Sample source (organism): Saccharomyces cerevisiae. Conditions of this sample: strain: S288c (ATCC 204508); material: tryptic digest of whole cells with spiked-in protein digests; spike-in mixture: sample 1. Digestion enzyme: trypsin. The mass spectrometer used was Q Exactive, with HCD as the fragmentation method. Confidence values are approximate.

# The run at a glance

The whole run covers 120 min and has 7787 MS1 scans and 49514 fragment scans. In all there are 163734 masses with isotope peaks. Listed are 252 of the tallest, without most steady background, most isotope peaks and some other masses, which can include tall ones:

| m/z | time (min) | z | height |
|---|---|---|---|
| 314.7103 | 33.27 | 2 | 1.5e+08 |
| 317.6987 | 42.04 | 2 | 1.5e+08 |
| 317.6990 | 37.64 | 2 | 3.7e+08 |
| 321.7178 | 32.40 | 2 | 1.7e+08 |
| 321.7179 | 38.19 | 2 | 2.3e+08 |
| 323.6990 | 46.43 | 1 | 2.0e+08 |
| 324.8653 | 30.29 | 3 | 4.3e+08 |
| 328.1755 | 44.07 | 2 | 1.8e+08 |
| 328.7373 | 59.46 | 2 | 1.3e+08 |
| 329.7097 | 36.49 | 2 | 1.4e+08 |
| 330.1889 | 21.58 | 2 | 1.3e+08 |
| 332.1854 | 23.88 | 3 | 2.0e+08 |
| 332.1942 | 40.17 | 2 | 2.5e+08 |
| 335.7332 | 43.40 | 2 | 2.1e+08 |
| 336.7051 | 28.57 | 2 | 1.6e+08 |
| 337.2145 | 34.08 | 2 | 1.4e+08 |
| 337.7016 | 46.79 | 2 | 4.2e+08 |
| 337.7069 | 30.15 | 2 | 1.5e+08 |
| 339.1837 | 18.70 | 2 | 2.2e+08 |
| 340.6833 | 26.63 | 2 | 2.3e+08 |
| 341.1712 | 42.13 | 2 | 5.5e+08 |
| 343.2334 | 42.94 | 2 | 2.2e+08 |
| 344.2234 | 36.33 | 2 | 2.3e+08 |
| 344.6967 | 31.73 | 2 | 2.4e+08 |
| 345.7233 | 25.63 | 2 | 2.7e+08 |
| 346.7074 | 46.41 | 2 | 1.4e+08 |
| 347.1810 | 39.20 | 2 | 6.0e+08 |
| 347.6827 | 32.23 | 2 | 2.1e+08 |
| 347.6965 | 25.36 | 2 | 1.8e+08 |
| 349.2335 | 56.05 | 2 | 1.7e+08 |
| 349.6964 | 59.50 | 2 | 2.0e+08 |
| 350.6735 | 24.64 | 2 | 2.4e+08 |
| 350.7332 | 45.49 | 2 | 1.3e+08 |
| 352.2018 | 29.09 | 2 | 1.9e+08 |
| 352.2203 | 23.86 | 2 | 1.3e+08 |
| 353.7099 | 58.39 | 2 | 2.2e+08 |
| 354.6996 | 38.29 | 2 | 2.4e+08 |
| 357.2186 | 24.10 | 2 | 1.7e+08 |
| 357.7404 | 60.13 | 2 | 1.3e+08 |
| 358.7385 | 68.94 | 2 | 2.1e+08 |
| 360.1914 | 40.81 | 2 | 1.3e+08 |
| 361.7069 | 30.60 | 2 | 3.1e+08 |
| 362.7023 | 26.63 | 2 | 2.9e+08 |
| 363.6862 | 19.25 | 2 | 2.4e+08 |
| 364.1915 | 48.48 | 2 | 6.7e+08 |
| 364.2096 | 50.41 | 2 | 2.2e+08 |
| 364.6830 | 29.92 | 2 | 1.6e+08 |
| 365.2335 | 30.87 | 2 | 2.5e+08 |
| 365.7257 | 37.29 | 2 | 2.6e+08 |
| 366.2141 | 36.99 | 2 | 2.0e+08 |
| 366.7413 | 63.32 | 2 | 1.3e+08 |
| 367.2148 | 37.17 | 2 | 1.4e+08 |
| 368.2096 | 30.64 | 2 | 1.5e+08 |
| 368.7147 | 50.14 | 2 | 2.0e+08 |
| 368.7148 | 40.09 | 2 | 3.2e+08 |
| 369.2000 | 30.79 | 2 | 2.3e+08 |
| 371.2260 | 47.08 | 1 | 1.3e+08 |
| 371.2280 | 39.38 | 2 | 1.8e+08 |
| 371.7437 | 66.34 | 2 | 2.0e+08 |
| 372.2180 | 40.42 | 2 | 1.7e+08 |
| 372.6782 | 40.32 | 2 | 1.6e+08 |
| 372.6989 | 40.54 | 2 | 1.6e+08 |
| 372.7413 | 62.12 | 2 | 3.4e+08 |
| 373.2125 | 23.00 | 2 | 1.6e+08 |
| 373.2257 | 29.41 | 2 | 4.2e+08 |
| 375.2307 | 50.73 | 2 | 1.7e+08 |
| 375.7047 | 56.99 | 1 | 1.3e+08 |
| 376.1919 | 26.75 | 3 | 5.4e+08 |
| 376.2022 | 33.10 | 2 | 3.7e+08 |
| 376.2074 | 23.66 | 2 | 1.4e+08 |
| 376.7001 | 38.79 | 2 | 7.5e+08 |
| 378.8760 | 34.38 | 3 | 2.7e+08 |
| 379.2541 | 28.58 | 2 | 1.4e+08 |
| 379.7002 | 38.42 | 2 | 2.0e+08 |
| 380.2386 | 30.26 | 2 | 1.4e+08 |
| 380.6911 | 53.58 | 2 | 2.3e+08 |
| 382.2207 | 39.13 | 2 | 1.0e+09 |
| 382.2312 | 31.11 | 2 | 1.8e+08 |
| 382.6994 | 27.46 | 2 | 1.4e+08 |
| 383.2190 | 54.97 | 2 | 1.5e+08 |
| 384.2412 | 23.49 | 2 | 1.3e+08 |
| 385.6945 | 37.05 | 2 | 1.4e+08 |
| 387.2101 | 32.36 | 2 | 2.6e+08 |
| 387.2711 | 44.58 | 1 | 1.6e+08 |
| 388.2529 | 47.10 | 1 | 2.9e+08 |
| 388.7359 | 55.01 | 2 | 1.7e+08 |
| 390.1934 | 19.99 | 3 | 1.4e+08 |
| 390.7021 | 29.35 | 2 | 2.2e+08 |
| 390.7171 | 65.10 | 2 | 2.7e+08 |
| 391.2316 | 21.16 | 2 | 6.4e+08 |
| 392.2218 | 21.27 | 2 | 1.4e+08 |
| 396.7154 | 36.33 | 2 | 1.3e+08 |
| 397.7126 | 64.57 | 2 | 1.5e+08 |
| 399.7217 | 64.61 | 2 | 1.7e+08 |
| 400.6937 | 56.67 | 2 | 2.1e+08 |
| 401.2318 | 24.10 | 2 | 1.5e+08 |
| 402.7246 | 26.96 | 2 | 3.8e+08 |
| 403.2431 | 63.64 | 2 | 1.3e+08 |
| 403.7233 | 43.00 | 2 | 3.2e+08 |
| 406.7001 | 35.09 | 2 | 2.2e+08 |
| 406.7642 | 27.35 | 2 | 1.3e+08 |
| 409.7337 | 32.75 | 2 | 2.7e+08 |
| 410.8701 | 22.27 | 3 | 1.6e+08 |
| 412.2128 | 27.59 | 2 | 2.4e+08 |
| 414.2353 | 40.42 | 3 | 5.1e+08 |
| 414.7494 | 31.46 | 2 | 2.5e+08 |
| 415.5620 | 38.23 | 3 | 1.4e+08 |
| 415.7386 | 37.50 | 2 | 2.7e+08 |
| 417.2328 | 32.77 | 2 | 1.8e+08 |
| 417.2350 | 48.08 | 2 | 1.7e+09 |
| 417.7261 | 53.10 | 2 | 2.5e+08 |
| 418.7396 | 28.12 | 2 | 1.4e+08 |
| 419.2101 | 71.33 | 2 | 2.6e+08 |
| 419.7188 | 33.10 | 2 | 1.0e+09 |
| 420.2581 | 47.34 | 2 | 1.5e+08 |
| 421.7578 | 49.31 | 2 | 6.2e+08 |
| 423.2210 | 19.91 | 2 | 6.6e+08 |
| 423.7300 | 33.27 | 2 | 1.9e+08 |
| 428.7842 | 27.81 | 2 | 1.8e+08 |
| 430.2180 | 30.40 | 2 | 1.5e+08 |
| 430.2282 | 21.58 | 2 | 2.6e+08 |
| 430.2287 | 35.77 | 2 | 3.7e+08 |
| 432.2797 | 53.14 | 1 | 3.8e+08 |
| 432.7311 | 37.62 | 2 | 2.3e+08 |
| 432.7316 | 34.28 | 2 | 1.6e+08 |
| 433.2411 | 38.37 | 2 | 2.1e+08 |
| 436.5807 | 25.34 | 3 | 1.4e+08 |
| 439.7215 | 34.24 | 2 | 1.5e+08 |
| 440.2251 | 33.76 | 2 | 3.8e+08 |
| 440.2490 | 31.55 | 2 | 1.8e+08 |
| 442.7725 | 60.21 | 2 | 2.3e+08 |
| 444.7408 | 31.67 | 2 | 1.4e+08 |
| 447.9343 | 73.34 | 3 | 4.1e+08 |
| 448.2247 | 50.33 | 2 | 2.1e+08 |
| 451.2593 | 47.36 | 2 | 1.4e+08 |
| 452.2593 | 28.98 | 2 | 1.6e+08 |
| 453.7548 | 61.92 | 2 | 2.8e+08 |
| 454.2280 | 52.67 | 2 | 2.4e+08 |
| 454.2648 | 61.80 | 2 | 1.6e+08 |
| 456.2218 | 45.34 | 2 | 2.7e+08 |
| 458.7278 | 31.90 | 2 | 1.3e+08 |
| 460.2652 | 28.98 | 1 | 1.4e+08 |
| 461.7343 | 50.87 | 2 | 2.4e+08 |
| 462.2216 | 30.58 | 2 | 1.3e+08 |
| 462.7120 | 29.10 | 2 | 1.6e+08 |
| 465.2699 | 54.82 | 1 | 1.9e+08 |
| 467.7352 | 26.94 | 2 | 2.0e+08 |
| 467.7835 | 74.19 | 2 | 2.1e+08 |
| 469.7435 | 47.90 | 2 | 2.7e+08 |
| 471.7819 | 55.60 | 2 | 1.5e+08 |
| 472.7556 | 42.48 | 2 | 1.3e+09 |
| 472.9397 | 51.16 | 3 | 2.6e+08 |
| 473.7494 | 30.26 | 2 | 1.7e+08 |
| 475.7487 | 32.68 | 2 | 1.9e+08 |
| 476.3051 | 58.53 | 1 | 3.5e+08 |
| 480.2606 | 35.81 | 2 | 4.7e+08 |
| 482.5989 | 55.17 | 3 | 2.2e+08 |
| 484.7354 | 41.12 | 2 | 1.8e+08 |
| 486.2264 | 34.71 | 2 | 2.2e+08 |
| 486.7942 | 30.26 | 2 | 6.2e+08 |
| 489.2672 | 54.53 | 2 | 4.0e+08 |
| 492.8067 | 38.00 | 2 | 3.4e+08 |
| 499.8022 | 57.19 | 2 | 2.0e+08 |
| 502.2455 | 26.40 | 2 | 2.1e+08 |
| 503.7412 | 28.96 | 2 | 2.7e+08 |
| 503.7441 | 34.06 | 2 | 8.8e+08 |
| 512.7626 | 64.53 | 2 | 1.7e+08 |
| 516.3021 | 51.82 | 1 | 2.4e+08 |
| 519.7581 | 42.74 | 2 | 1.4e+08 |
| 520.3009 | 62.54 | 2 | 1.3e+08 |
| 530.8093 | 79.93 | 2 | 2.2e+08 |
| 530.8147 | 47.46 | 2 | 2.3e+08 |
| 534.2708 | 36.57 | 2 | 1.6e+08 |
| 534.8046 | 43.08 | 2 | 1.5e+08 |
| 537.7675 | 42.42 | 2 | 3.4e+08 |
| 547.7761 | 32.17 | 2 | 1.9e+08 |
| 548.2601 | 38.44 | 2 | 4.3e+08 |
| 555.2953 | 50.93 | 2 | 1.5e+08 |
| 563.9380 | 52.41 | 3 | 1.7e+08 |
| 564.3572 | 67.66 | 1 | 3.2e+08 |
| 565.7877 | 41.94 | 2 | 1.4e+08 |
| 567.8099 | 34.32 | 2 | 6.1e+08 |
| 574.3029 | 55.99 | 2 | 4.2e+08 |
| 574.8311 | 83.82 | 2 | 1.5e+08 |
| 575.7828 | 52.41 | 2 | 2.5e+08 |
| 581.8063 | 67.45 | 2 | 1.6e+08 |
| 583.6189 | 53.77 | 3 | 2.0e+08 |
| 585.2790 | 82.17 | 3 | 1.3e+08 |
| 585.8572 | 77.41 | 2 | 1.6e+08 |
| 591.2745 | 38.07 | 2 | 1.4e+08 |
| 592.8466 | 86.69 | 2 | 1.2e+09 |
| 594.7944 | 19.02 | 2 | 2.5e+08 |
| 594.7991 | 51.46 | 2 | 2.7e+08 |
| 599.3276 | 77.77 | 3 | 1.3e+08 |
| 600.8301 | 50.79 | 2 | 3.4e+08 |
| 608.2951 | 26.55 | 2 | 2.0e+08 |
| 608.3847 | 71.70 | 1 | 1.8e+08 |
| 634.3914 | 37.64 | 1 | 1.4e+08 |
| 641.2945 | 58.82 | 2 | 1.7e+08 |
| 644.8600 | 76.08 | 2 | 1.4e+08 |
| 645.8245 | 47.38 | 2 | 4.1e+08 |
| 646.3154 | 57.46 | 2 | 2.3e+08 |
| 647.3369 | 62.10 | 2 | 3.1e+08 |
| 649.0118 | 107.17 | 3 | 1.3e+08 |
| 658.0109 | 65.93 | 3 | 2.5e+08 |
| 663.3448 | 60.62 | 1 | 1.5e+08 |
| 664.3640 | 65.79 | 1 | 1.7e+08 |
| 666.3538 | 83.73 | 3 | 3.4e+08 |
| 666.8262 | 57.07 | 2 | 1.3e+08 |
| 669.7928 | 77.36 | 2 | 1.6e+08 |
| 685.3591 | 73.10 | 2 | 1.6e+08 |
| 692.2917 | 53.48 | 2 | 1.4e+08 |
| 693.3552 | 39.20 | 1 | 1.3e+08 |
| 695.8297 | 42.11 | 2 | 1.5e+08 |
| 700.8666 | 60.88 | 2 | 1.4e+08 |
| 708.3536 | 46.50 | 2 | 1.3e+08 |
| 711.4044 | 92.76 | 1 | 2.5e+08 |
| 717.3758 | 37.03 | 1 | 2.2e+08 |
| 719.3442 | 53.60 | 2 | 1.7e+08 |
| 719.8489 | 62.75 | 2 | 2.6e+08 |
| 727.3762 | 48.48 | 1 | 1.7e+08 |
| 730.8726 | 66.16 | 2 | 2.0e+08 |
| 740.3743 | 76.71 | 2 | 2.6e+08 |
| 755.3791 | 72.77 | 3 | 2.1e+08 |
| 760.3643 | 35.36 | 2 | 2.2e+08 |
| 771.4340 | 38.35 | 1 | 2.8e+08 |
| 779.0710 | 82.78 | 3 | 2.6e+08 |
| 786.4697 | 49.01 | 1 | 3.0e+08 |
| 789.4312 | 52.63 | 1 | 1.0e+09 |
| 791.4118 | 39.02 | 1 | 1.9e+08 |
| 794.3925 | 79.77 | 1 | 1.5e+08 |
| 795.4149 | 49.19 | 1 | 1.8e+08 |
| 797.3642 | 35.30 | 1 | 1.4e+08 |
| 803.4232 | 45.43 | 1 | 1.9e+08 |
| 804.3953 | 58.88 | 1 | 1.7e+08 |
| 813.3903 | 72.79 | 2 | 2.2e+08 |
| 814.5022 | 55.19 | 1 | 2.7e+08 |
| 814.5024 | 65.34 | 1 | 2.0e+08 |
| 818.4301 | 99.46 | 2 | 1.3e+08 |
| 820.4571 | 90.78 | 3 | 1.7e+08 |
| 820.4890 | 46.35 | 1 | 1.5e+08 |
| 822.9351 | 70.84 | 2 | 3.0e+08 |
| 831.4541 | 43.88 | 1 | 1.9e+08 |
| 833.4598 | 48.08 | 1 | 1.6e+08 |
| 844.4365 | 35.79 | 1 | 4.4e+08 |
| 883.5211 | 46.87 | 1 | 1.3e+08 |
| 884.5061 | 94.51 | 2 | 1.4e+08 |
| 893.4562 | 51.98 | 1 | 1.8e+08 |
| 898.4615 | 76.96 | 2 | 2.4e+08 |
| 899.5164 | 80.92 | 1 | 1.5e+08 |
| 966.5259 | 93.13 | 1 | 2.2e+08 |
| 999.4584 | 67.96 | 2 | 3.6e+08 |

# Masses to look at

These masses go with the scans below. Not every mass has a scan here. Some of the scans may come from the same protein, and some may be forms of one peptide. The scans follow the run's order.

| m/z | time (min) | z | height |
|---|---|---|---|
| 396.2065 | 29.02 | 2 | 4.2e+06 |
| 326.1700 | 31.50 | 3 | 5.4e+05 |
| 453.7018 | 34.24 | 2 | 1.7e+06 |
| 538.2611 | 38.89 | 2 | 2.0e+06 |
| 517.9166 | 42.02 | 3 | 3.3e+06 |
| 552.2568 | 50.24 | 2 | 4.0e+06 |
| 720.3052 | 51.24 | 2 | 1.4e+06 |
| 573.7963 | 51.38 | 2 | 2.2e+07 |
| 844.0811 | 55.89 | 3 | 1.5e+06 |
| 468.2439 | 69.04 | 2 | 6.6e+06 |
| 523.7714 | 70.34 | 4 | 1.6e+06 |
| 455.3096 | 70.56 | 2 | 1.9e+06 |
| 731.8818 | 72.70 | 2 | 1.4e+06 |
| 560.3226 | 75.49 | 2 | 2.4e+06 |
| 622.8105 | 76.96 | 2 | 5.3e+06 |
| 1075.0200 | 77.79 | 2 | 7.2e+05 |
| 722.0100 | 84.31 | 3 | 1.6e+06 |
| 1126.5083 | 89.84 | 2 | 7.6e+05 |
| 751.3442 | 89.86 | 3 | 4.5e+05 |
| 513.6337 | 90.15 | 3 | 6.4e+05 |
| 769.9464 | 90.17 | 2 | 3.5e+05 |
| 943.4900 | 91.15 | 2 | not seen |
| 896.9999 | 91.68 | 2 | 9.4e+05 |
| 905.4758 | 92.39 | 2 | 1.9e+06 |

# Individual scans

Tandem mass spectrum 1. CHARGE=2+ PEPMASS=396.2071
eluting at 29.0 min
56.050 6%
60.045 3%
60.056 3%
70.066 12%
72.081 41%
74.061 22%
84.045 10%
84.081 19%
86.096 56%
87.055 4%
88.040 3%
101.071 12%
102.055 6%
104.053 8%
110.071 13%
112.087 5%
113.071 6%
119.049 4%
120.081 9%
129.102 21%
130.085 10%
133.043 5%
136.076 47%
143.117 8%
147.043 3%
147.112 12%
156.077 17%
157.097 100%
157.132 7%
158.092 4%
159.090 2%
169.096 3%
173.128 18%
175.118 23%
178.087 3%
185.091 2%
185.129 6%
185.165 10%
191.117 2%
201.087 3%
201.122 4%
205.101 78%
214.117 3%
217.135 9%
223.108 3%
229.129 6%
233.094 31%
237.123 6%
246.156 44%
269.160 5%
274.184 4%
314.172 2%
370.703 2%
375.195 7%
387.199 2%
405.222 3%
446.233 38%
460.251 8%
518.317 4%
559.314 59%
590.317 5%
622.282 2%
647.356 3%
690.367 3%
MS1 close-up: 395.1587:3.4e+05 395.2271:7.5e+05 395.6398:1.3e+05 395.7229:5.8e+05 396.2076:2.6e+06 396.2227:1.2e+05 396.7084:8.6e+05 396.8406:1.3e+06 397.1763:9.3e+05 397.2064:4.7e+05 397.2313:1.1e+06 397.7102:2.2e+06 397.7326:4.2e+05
Call: TMIAEAR, secure
Ion assignments: 74.06: a1, 84.05: imm(E-H2O), 86.10: imm(L/I), 102.06: imm(E), 104.05: imm(M), 112.09: imm(R-NH3), 157.13: IA-CO internal, 158.09: y1-NH3, 175.12: y1, 185.13: IA internal, 201.09: AE internal, 205.10: a2, 229.13: y2-NH3, 233.09: b2, 246.16: y2, 375.20: y3, 387.20: prec-H2O++, 446.23: y4, 559.31: y5, 690.37: y6

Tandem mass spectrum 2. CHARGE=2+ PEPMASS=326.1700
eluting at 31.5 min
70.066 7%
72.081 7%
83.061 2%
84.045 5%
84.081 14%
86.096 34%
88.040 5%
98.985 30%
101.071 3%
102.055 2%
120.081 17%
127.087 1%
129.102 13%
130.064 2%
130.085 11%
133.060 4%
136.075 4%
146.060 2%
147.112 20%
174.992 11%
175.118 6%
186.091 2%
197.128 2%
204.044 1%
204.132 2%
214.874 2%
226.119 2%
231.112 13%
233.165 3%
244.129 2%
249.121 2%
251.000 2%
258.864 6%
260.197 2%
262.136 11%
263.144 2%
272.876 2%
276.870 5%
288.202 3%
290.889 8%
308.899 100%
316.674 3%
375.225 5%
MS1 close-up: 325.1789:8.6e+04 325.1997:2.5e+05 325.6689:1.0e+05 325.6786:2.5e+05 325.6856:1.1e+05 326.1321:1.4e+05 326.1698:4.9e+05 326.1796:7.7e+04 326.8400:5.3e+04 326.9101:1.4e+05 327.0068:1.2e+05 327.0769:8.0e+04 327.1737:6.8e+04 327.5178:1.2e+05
Call: none found

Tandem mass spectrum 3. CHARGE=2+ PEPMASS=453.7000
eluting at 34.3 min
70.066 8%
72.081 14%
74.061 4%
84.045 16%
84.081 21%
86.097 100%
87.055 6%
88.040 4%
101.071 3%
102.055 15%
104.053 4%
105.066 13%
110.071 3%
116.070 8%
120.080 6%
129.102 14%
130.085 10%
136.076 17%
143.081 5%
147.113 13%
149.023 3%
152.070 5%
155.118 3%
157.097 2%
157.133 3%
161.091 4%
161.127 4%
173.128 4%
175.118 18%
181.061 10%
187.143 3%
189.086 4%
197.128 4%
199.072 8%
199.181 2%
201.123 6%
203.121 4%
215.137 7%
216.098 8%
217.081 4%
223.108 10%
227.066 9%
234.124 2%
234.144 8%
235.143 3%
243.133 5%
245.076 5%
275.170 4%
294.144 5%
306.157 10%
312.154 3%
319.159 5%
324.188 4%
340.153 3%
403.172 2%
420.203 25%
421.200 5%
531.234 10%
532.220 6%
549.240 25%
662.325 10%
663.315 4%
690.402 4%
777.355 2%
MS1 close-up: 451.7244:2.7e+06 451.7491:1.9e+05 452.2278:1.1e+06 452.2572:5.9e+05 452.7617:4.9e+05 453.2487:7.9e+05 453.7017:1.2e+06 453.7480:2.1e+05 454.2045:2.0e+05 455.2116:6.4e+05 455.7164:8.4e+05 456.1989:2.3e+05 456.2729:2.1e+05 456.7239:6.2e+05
Call: EDLENMR, secure
Ion assignments: 84.05: imm(E-H2O), 86.10: imm(L/I), 87.06: imm(N), 88.04: imm(D), 102.06: a1, 104.05: imm(M), 175.12: y1, 215.14: LE-CO internal, 217.08: a2, 227.07: b2-H2O, 243.13: LE internal, 245.08: b2, 306.16: y2, 403.17: y3-NH3, 420.20: y3, 531.23: y4-H2O, 532.22: y4-NH3, 549.24: y4, 662.33: y5, 777.36: y6

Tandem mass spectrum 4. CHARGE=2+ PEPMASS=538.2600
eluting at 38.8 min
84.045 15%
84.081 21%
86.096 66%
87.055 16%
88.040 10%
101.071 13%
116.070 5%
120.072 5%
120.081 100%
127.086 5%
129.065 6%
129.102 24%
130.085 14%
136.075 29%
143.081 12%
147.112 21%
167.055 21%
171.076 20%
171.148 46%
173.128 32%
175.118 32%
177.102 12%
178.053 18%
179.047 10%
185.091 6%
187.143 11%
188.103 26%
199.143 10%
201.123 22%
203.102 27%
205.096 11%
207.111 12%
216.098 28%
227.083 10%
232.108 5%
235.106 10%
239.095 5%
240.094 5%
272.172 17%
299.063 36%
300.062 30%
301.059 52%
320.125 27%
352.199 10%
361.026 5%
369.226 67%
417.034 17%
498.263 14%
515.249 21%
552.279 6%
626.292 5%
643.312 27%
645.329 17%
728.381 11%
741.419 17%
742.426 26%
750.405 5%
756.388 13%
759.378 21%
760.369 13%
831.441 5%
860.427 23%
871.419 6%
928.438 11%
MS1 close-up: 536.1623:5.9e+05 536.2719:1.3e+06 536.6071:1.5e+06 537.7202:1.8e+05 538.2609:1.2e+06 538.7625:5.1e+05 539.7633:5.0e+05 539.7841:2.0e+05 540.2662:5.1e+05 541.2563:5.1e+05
Call: FGDIQENPR, secure
Ion assignments: 84.05: imm(E-H2O), 86.10: imm(L/I), 87.06: imm(N), 88.04: imm(D), 101.07: imm(Q), 120.08: imm(F), 175.12: y1, 177.10: a2, 205.10: b2, 272.17: y2, 320.13: b3, 515.25: y4, 626.29: y5-NH3, 643.31: y5, 756.39: y6, 871.42: y7, 928.44: y8

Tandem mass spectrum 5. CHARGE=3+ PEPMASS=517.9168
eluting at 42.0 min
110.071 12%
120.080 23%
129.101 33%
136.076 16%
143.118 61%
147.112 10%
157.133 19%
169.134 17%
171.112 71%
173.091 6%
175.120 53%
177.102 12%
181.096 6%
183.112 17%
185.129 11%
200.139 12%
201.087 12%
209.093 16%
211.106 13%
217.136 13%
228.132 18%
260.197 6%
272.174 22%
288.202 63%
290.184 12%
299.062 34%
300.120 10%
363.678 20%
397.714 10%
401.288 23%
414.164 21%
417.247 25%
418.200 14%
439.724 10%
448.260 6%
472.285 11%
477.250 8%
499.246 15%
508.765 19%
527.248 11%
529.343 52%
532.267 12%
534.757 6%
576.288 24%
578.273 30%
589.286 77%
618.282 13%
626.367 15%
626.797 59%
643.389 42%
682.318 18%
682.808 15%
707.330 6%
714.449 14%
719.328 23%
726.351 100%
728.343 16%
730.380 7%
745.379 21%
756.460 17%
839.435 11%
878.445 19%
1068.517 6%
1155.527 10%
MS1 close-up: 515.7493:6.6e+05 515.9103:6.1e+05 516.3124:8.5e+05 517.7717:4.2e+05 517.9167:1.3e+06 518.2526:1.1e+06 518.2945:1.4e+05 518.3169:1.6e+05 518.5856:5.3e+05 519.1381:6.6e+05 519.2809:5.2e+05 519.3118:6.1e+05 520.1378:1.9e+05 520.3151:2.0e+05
Call: VAEPSDNIHGDELR, secure
Ion assignments: 110.07: imm(H), 143.12: a2, 171.11: b2, 173.09: AE-CO internal, 175.12: y1, 200.14: NI-CO internal, 201.09: AE internal, 228.13: NI internal, 288.20: y2, 300.12: PSD internal, 363.68: y6++, 414.16: PSDN internal, 417.25: y3, 418.20: y11+++, 477.25: y8++, 527.25: PSDNI internal, 532.27: y4, 534.76: y9++, 578.27: y10++, 589.29: y5, 618.28: y11-NH3++, 626.80: y11++, 682.32: y12-H2O++, 682.81: y12-NH3++, 726.35: y6, 839.44: y7, 1068.52: y9, 1155.53: y10

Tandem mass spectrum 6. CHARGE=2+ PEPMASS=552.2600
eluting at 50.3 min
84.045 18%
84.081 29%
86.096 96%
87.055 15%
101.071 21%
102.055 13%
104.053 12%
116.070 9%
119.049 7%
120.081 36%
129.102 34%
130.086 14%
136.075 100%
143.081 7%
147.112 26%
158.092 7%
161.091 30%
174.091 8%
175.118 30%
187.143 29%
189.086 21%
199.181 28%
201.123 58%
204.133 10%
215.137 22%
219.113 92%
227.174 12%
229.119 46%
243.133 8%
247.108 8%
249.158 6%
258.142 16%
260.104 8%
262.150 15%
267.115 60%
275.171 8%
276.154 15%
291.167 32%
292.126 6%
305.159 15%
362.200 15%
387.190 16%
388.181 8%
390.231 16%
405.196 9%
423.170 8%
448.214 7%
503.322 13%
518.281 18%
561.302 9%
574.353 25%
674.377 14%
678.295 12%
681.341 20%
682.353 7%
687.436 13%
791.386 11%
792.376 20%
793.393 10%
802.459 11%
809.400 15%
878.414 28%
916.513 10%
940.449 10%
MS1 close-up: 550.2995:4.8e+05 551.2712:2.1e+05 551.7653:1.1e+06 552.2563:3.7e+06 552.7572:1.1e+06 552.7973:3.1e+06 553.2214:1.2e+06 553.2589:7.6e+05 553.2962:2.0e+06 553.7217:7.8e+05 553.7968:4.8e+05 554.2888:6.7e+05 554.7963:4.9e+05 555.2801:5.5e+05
Call: YMQYLEEK, probable
Ion assignments: 84.05: imm(E-H2O), 84.08: imm(K-NH3), 86.10: imm(L/I), 101.07: imm(Q), 102.06: imm(E), 104.05: imm(M), 129.10: y1-H2O, 130.09: y1-NH3, 136.08: imm(Y), 147.11: y1, 258.14: y2-H2O, 267.12: a2, 276.15: y2, 387.19: y3-H2O, 405.20: y3, 423.17: b3, 518.28: y4, 681.34: y5, 791.39: y6-H2O, 792.38: y6-NH3, 809.40: y6, 940.45: y7

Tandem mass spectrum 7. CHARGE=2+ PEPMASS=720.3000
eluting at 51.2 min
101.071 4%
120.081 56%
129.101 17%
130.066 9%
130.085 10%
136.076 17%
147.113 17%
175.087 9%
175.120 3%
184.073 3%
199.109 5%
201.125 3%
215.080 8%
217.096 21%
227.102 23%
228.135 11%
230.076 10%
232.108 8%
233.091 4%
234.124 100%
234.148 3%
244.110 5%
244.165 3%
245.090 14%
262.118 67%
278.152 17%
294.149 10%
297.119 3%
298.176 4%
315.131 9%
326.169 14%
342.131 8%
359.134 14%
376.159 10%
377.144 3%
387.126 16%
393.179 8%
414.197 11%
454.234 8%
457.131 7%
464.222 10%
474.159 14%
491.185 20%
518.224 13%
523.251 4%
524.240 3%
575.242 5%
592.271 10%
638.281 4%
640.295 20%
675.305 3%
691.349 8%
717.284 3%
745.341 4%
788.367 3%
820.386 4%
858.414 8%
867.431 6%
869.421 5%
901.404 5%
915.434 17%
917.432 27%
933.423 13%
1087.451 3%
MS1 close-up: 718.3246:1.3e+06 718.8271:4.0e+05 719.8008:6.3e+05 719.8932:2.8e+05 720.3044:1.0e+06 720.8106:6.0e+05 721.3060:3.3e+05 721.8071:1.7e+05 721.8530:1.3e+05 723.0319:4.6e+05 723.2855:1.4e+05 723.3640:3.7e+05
Call: no confident match

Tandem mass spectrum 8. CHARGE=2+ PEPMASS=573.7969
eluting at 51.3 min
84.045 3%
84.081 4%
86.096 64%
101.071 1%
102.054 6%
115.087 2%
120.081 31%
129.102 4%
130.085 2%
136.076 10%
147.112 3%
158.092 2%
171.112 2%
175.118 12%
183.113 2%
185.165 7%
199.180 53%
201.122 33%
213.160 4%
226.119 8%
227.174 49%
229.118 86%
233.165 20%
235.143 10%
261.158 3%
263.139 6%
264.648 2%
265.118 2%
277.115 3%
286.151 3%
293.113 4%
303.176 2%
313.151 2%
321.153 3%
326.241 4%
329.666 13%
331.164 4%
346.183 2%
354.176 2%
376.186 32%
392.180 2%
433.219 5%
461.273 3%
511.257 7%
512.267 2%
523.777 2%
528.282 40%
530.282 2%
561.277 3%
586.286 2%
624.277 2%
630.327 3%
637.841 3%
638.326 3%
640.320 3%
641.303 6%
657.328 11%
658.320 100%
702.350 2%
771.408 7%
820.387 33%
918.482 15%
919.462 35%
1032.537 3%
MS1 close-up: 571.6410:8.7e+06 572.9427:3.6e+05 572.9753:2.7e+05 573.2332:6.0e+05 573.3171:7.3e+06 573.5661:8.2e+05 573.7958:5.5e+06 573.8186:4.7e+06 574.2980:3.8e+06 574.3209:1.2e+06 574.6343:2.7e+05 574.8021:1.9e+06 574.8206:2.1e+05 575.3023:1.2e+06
Call: VEFIPQSGNR, secure
Ion assignments: 84.05: imm(E-H2O), 86.10: imm(L/I), 101.07: imm(Q), 102.05: imm(E), 120.08: imm(F), 158.09: y1-NH3, 175.12: y1, 201.12: a2, 226.12: PQ internal, 229.12: b2, 233.17: FI-CO internal, 261.16: FI internal, 313.15: PQS internal, 321.15: y6-NH3++, 329.67: y6++, 346.18: y3, 376.19: b3, 433.22: y4, 561.28: y5, 640.32: y6-H2O, 641.30: y6-NH3, 658.32: y6, 771.41: y7, 918.48: y8

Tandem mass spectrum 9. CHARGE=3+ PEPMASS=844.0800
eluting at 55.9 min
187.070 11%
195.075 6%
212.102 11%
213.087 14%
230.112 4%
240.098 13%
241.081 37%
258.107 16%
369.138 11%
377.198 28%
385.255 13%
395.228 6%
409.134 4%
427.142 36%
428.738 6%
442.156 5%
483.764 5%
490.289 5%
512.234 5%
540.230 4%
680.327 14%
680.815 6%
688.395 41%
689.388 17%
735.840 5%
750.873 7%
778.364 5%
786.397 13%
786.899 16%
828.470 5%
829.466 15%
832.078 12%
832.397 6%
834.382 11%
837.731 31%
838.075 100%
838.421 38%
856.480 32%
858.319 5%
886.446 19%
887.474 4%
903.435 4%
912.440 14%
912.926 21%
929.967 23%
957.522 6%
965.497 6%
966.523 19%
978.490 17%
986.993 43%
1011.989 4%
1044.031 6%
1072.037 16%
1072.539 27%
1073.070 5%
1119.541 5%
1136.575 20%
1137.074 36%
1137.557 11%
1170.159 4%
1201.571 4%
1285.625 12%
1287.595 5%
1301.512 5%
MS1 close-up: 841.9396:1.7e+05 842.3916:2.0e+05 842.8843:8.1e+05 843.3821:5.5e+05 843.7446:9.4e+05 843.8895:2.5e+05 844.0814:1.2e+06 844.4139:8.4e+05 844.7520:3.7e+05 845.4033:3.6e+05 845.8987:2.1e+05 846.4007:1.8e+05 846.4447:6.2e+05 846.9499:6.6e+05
Call: QEEGLNSTVAEREETPAPTITEK isolated at M+1, secure
Ion assignments: 187.07: EG internal, 230.11: a2, 240.10: b2-H2O, 241.08: b2-NH3, 258.11: b2, 369.14: b3-H2O, 377.20: y3, 427.14: b4-NH3, 428.74: y8++, 490.29: y4, 540.23: b5-NH3, 688.40: y6, 750.87: y13++, 786.40: y14++, 786.90: y14++ isotope, 837.73: prec-H2O+++, 838.08: prec-NH3+++, 856.48: y8, 886.45: y16++, 912.44: b17-H2O++, 912.93: b17-NH3++, 929.97: y17++, 957.52: y9, 978.49: y18-NH3++, 986.99: y18++, 1072.04: y20++, 1072.54: y20++ isotope, 1136.58: y21++, 1137.07: y21++ isotope

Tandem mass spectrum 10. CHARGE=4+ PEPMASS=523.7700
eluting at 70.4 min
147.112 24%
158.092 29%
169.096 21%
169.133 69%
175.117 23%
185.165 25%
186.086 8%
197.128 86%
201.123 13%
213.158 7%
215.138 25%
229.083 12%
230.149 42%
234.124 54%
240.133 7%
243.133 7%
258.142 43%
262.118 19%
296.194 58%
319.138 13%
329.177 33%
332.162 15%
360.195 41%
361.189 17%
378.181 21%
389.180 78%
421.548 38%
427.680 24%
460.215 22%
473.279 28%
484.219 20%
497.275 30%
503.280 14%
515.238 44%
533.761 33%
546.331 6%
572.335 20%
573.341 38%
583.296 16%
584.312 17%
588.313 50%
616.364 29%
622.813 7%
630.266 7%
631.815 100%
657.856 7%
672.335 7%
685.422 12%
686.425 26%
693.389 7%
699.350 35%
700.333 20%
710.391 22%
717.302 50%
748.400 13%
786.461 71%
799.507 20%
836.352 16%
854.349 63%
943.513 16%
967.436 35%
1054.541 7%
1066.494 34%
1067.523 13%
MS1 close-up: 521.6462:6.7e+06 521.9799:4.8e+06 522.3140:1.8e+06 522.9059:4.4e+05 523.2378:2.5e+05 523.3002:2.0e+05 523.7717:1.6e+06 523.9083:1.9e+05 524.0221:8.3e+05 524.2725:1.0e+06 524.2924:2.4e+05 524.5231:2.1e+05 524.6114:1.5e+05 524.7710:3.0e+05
Call: no peptide assigned

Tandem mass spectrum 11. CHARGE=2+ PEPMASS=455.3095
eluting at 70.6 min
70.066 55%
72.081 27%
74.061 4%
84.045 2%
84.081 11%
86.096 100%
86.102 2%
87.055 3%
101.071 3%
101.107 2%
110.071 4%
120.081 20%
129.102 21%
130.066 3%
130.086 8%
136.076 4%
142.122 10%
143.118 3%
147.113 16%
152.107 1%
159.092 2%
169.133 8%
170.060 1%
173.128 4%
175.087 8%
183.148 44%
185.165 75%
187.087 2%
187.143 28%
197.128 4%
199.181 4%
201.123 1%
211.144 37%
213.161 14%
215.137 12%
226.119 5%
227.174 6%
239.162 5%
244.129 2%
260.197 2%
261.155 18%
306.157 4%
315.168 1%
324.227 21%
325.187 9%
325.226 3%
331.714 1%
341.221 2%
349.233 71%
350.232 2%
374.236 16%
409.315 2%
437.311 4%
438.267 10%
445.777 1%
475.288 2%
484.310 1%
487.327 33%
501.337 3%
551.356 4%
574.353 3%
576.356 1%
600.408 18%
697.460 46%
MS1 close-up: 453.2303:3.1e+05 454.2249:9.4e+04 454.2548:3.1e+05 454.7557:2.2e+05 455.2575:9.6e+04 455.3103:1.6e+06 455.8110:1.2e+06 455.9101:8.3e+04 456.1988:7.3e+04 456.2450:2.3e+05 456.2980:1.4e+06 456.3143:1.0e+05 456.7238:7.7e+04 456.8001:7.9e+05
Call: LVPIILNK, secure
Ion assignments: 70.07: imm(P), 72.08: imm(V), 84.08: imm(K-NH3), 86.10: imm(L/I), 87.06: imm(N), 101.11: imm(K), 129.10: y1-H2O, 130.09: y1-NH3, 147.11: y1, 169.13: VP-CO internal, 183.15: PI-CO internal, 185.17: a2, 197.13: VP internal, 199.18: II-CO internal, 211.14: PI internal, 213.16: b2, 227.17: II internal, 244.13: y2-NH3, 261.16: y2, 324.23: PII internal, 341.22: ILN internal, 349.23: y6++, 374.24: y3, 437.31: PIIL internal, 487.33: y4, 551.36: PIILN internal, 600.41: y5, 697.46: y6

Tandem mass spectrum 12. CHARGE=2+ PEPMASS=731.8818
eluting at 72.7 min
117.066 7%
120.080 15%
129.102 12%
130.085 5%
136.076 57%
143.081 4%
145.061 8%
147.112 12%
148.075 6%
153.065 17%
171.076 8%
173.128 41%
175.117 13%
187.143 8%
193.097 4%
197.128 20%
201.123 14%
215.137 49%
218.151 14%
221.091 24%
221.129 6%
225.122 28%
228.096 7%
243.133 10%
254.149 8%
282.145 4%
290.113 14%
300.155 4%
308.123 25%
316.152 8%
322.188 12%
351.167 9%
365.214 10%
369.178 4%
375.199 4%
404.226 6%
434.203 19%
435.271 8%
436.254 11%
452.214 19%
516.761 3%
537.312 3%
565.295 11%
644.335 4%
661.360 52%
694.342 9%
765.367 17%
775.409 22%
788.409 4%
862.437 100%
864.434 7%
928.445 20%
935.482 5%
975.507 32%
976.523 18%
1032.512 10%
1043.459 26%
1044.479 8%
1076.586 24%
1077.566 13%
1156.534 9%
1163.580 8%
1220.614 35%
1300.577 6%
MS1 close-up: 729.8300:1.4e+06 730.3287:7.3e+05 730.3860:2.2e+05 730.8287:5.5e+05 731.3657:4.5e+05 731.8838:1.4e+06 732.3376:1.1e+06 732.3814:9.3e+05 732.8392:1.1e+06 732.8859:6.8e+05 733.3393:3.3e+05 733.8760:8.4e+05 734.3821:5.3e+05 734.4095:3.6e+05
Call: ELGSTISNPEIFR, secure
Ion assignments: 117.07: GS-CO internal, 120.08: imm(F), 145.06: GS internal, 173.13: IS-CO internal, 175.12: y1, 201.12: IS internal, 215.14: a2, 225.12: b2-H2O, 243.13: b2, 282.15: b3-H2O, 300.16: b3, 322.19: y2, 369.18: b4-H2O, 435.27: y3, 644.34: y5-NH3, 661.36: y5, 775.41: y6, 862.44: y7, 975.51: y8, 1076.59: y9, 1220.61: y11
Probable second peptide in the scan: YGSLDYAEEAFAK, charge 2, m/z 732.34; its peaks: 147.11: y1, 218.15: y2, 221.09: b2, 308.12: b3, 365.21: y3, 436.25: y4, 565.30: y5, 694.34: y6, 1043.46: y9

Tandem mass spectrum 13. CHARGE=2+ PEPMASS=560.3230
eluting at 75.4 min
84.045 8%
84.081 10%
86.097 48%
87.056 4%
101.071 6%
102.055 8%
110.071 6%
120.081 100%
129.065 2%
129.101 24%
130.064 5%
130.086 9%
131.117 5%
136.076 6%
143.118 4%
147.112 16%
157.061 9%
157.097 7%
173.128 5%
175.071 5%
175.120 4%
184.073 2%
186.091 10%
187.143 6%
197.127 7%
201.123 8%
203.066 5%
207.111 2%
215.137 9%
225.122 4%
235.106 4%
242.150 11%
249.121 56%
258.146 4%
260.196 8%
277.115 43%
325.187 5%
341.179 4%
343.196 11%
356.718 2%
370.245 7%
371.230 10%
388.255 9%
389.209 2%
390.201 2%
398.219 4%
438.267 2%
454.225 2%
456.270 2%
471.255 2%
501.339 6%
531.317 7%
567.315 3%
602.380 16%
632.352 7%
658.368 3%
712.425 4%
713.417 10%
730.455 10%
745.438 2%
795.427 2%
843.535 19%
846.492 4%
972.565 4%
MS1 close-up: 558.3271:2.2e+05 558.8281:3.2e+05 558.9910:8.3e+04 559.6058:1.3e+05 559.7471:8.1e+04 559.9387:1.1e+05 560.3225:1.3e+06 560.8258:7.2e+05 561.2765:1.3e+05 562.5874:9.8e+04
Call: FELQTIQIK, secure
Ion assignments: 84.05: imm(E-H2O), 84.08: imm(K-NH3), 86.10: imm(L/I), 101.07: imm(Q), 102.06: imm(E), 120.08: imm(F), 129.10: y1-H2O, 130.09: y1-NH3, 147.11: y1, 187.14: TI-CO internal, 197.13: TI-H2O internal, 215.14: TI internal, 242.15: LQ internal, 249.12: a2, 260.20: y2, 277.12: b2, 325.19: LQT-H2O internal, 343.20: LQT internal, 356.72: y6-H2O++, 370.25: y3-H2O, 371.23: y3-NH3, 388.26: y3, 390.20: b3, 471.26: QTIQ internal, 501.34: y4, 602.38: y5, 712.43: y6-H2O, 713.42: y6-NH3, 730.46: y6, 843.54: y7, 972.57: y8

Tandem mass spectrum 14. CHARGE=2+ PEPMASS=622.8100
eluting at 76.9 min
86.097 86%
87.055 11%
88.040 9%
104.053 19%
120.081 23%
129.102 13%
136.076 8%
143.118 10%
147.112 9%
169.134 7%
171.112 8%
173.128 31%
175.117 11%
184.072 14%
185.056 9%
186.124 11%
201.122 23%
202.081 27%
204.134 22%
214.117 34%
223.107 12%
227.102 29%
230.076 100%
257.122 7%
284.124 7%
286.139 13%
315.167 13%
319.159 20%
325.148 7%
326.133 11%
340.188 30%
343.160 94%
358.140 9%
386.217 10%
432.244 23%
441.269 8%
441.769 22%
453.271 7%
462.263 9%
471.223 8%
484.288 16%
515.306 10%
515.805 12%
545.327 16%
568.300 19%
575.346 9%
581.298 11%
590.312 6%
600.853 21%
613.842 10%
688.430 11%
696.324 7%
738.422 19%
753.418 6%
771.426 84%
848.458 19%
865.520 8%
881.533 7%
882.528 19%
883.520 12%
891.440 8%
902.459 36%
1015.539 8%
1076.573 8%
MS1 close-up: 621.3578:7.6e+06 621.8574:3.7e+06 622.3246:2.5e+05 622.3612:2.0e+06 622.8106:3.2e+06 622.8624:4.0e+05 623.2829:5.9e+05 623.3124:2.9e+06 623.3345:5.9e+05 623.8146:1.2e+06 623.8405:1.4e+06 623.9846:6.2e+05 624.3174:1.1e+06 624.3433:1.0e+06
Call: NDIMPEILDGK, secure
Ion assignments: 86.10: imm(L/I), 87.06: a1, 88.04: imm(D), 104.05: imm(M), 129.10: y1-H2O, 147.11: y1, 186.12: y2-H2O, 202.08: a2, 204.13: y2, 227.10: PE internal, 230.08: b2, 286.14: LDG internal, 315.17: a3, 319.16: y3, 325.15: b3-H2O, 326.13: b3-NH3, 340.19: PEI internal, 343.16: b3, 358.14: MPE internal, 386.22: y7++, 432.24: y4, 453.27: PEIL internal, 471.22: IMPE internal, 545.33: y5, 568.30: PEILD internal, 753.42: y7-H2O, 771.43: y7, 902.46: y8, 1015.54: y9

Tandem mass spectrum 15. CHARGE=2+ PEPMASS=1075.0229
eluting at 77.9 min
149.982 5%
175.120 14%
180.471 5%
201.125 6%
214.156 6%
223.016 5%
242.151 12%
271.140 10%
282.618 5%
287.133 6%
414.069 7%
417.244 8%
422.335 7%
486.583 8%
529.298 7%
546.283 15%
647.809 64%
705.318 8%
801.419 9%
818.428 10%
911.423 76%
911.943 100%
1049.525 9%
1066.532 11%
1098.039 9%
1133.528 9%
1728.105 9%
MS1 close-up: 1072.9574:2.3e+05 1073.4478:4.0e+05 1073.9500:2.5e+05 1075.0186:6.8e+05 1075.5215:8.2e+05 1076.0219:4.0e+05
Call: not identified

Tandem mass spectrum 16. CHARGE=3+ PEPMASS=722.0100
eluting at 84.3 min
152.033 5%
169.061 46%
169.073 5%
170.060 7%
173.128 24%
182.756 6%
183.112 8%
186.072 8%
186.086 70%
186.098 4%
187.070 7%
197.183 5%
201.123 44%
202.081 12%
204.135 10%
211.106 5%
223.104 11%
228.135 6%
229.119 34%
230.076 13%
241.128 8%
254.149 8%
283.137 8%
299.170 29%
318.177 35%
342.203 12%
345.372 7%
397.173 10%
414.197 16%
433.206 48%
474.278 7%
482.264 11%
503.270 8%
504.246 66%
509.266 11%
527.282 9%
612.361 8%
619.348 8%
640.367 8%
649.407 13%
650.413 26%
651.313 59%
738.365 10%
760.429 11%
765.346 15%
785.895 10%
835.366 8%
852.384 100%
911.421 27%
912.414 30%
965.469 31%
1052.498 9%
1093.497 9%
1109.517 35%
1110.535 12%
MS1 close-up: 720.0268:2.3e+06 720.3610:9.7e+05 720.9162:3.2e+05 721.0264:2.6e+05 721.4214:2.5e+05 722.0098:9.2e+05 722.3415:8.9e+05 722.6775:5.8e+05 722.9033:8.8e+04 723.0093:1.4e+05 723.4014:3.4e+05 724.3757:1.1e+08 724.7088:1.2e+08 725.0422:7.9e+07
Call: GQLDLINDGEGSLSNFADNGK, secure
Ion assignments: 169.06: b2-NH3, 173.13: SL-CO internal, 183.11: SL-H2O internal, 186.09: b2, 187.07: GE internal, 201.12: SL internal, 202.08: SN internal, 204.14: y2, 228.14: IN internal, 229.12: LD internal, 230.08: ND internal, 299.17: b3, 318.18: y3, 342.20: LDL internal, 397.17: b4-NH3, 414.20: b4, 433.21: y4, 504.25: y5, 509.27: b5-H2O, 527.28: b5, 640.37: b6, 651.31: y6, 765.35: y7, 835.37: y8-NH3, 852.38: y8, 965.47: y9, 1052.50: y10, 1109.52: y11

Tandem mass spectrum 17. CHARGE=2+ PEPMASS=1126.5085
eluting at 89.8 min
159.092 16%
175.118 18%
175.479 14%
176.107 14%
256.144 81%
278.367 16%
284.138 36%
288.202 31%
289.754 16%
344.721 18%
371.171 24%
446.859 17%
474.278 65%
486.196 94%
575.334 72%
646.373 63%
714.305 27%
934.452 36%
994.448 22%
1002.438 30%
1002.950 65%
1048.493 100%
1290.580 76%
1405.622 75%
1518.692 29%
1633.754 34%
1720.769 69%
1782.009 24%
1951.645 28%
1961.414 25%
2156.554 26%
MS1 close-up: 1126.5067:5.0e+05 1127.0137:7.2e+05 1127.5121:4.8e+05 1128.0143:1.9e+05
Call: FTPWSDLDNQNC(cam)QATWIR, secure
Ion assignments: 159.09: imm(W), 175.12: y1, 256.14: PW-CO internal, 284.14: PW internal, 288.20: y2, 371.17: PWS internal, 474.28: y3, 486.20: PWSD internal, 575.33: y4, 646.37: y5, 714.31: PWSDLD internal, 934.45: y7, 1002.44: y16++, 1048.49: y8, 1290.58: y10, 1405.62: y11, 1518.69: y12, 1633.75: y13, 1720.77: y14

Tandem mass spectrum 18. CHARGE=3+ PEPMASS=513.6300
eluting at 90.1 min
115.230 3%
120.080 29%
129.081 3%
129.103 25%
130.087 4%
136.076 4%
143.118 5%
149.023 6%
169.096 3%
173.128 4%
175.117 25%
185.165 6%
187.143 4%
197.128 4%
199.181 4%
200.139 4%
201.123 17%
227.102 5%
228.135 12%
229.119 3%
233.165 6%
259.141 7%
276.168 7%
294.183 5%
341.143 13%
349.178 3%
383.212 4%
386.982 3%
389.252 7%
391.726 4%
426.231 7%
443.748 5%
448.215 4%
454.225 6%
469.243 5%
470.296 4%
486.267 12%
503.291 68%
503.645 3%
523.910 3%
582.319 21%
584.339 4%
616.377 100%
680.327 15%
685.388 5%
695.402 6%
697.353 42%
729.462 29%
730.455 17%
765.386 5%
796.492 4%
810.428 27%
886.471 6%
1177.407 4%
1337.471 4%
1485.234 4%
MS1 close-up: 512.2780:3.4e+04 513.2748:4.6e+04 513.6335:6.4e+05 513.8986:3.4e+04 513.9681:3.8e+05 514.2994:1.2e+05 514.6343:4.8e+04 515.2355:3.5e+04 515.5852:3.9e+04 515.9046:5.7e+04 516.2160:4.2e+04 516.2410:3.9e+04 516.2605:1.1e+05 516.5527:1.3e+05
Call: DIKPENILLNITR, probable
Ion assignments: 175.12: y1, 200.14: NI-CO internal, 201.12: a2, 227.10: PE internal, 228.14: NI internal, 229.12: b2, 259.14: y2-NH3, 276.17: y2, 341.14: PEN internal, 349.18: b6++, 389.25: y3, 469.24: KPEN internal, 486.27: y4-NH3, 503.29: y4, 616.38: y5, 680.33: b6-NH3, 697.35: b6, 729.46: y6, 810.43: b7

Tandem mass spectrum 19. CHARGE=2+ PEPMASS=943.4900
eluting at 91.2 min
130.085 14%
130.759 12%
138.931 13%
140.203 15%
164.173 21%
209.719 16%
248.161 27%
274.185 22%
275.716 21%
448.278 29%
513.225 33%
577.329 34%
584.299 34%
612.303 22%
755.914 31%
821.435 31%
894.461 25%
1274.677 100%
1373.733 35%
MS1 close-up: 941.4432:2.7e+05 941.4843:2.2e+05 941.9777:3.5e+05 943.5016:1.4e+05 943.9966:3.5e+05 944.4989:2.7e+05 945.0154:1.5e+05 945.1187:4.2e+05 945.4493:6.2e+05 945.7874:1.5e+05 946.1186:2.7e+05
Call: FPMHVTAVQNAIESITK, probable
Ion assignments: 130.09: y1-NH3, 248.16: y2, 448.28: y4, 513.23: b4, 577.33: y5, 584.30: a5, 612.30: b5, 755.91: y14++, 821.44: y15++, 1274.68: y12

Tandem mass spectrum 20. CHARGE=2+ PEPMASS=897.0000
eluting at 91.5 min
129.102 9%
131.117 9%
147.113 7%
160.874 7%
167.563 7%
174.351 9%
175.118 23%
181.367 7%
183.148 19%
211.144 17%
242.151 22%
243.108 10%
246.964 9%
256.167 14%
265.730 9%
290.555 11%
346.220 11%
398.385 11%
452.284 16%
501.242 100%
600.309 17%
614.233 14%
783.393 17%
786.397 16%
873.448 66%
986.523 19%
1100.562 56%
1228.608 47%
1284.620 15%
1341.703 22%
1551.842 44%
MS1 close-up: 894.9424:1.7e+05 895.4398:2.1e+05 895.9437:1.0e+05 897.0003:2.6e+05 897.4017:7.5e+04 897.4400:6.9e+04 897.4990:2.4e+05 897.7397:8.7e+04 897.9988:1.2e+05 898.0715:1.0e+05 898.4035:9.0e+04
Call: LQPLLQNLSSVVPNDR, secure
Ion assignments: 175.12: y1, 183.15: PL-CO internal, 211.14: PL internal, 242.15: b2, 243.11: QN internal, 452.28: b4, 501.24: y4, 600.31: y5, 786.40: y7, 873.45: y8, 986.52: y9, 1100.56: y10, 1228.61: y11, 1341.70: y12, 1551.84: y14

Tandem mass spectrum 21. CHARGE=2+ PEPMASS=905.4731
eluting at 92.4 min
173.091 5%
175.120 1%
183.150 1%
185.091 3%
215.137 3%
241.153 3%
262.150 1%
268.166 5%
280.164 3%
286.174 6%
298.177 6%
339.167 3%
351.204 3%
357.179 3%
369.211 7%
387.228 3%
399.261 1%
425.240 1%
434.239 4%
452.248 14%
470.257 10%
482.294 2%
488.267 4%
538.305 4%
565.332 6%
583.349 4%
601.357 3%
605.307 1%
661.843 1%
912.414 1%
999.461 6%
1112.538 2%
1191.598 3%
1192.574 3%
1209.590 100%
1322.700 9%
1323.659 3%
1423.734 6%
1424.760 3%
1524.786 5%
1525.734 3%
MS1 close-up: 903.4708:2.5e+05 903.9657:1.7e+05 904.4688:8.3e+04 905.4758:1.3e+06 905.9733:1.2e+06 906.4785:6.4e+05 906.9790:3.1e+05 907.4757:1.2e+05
Call: TAITTLPISNMEYLSR, secure
Ion assignments: 173.09: b2, 175.12: y1, 215.14: IT internal, 262.15: y2, 268.17: b3-H2O, 280.16: PIS-H2O internal, 286.17: b3, 298.18: PIS internal, 369.21: b4-H2O, 387.23: b4, 470.26: b5-H2O, 488.27: b5, 538.31: y4, 583.35: b6-H2O, 601.36: b6, 605.31: y10++, 661.84: y11++, 912.41: y7, 999.46: y8, 1112.54: y9, 1191.60: y10-H2O, 1192.57: y10-NH3, 1209.59: y10, 1322.70: y11, 1423.73: y12, 1524.79: y13

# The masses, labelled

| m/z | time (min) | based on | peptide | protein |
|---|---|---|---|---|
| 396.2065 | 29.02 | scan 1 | TMIAEAR | NOG1 |
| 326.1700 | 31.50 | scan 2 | not assigned | - |
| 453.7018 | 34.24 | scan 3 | EDLENMR | TFG1 |
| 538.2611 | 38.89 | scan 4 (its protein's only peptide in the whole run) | FGDIQENPR | TRI1 (rests on one peptide) |
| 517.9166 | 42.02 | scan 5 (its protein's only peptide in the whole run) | VAEPSDNIHGDELR | RNA14 (rests on one peptide) |
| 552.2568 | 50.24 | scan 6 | YMQYLEEK | KTR4 |
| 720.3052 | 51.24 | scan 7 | not assigned | - |
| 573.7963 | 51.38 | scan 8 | VEFIPQSGNR | YNL247W |
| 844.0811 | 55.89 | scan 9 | QEEGLNSTVAEREETPAPTITEK isolated at M+1 | TFG1 |
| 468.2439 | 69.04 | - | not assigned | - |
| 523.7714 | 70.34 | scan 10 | not assigned | - |
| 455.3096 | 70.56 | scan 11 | LVPIILNK | SYO1 |
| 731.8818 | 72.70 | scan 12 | ELGSTISNPEIFR | YNL247W |
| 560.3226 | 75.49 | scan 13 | FELQTIQIK | LOA1 |
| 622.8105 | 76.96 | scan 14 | NDIMPEILDGK | NOG1 |
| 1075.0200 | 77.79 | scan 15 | not assigned | - |
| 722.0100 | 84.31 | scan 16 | GQLDLINDGEGSLSNFADNGK | YNL247W |
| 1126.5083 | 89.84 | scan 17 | FTPWSDLDNQNC(cam)QATWIR | KTR4 |
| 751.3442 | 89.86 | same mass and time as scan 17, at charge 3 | FTPWSDLDNQNC(cam)QATWIR | KTR4 |
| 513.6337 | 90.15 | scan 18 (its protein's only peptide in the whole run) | DIKPENILLNITR | DUN1 (rests on one peptide) |
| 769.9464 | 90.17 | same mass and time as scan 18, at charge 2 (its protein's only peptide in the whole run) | DIKPENILLNITR | DUN1 (rests on one peptide) |
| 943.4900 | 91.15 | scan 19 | FPMHVTAVQNAIESITK | YNL247W |
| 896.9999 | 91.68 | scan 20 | LQPLLQNLSSVVPNDR | SYO1 |
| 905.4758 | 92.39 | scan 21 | TAITTLPISNMEYLSR | LOA1 |

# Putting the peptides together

- Scans 1 and 14: 2 peptides of Nucleolar GTP-binding protein 1 (NOG1, Q02892). These scans cover residues 429-439 and 502-508 of its 647 residues.
- Scans 3 and 9: 2 peptides of Transcription initiation factor IIF subunit alpha (TFG1, P41895). These scans cover residues 109-115 and 659-681 of its 735 residues.
- Scans 6 and 17: 2 peptides of Probable mannosyltransferase KTR4 (KTR4, P38131). These scans cover residues 367-374 and 436-453 of its 464 residues.
- Scans 8, 12, 16 and 19: 4 peptides of Cysteine--tRNA ligase (YNL247W, P53852). These scans cover residues 47-56, 183-199, 223-235 and 315-335 of its 767 residues.
- Scans 11 and 20: 2 peptides of Synchronized import protein 1 (SYO1, Q07395). These scans cover residues 37-52 and 77-84 of its 620 residues.
- Scans 13 and 21: 2 peptides of Lysophosphatidic acid:oleoyl-CoA acyltransferase 1 (LOA1, Q06508). These scans cover residues 210-218 and 222-237 of its 300 residues.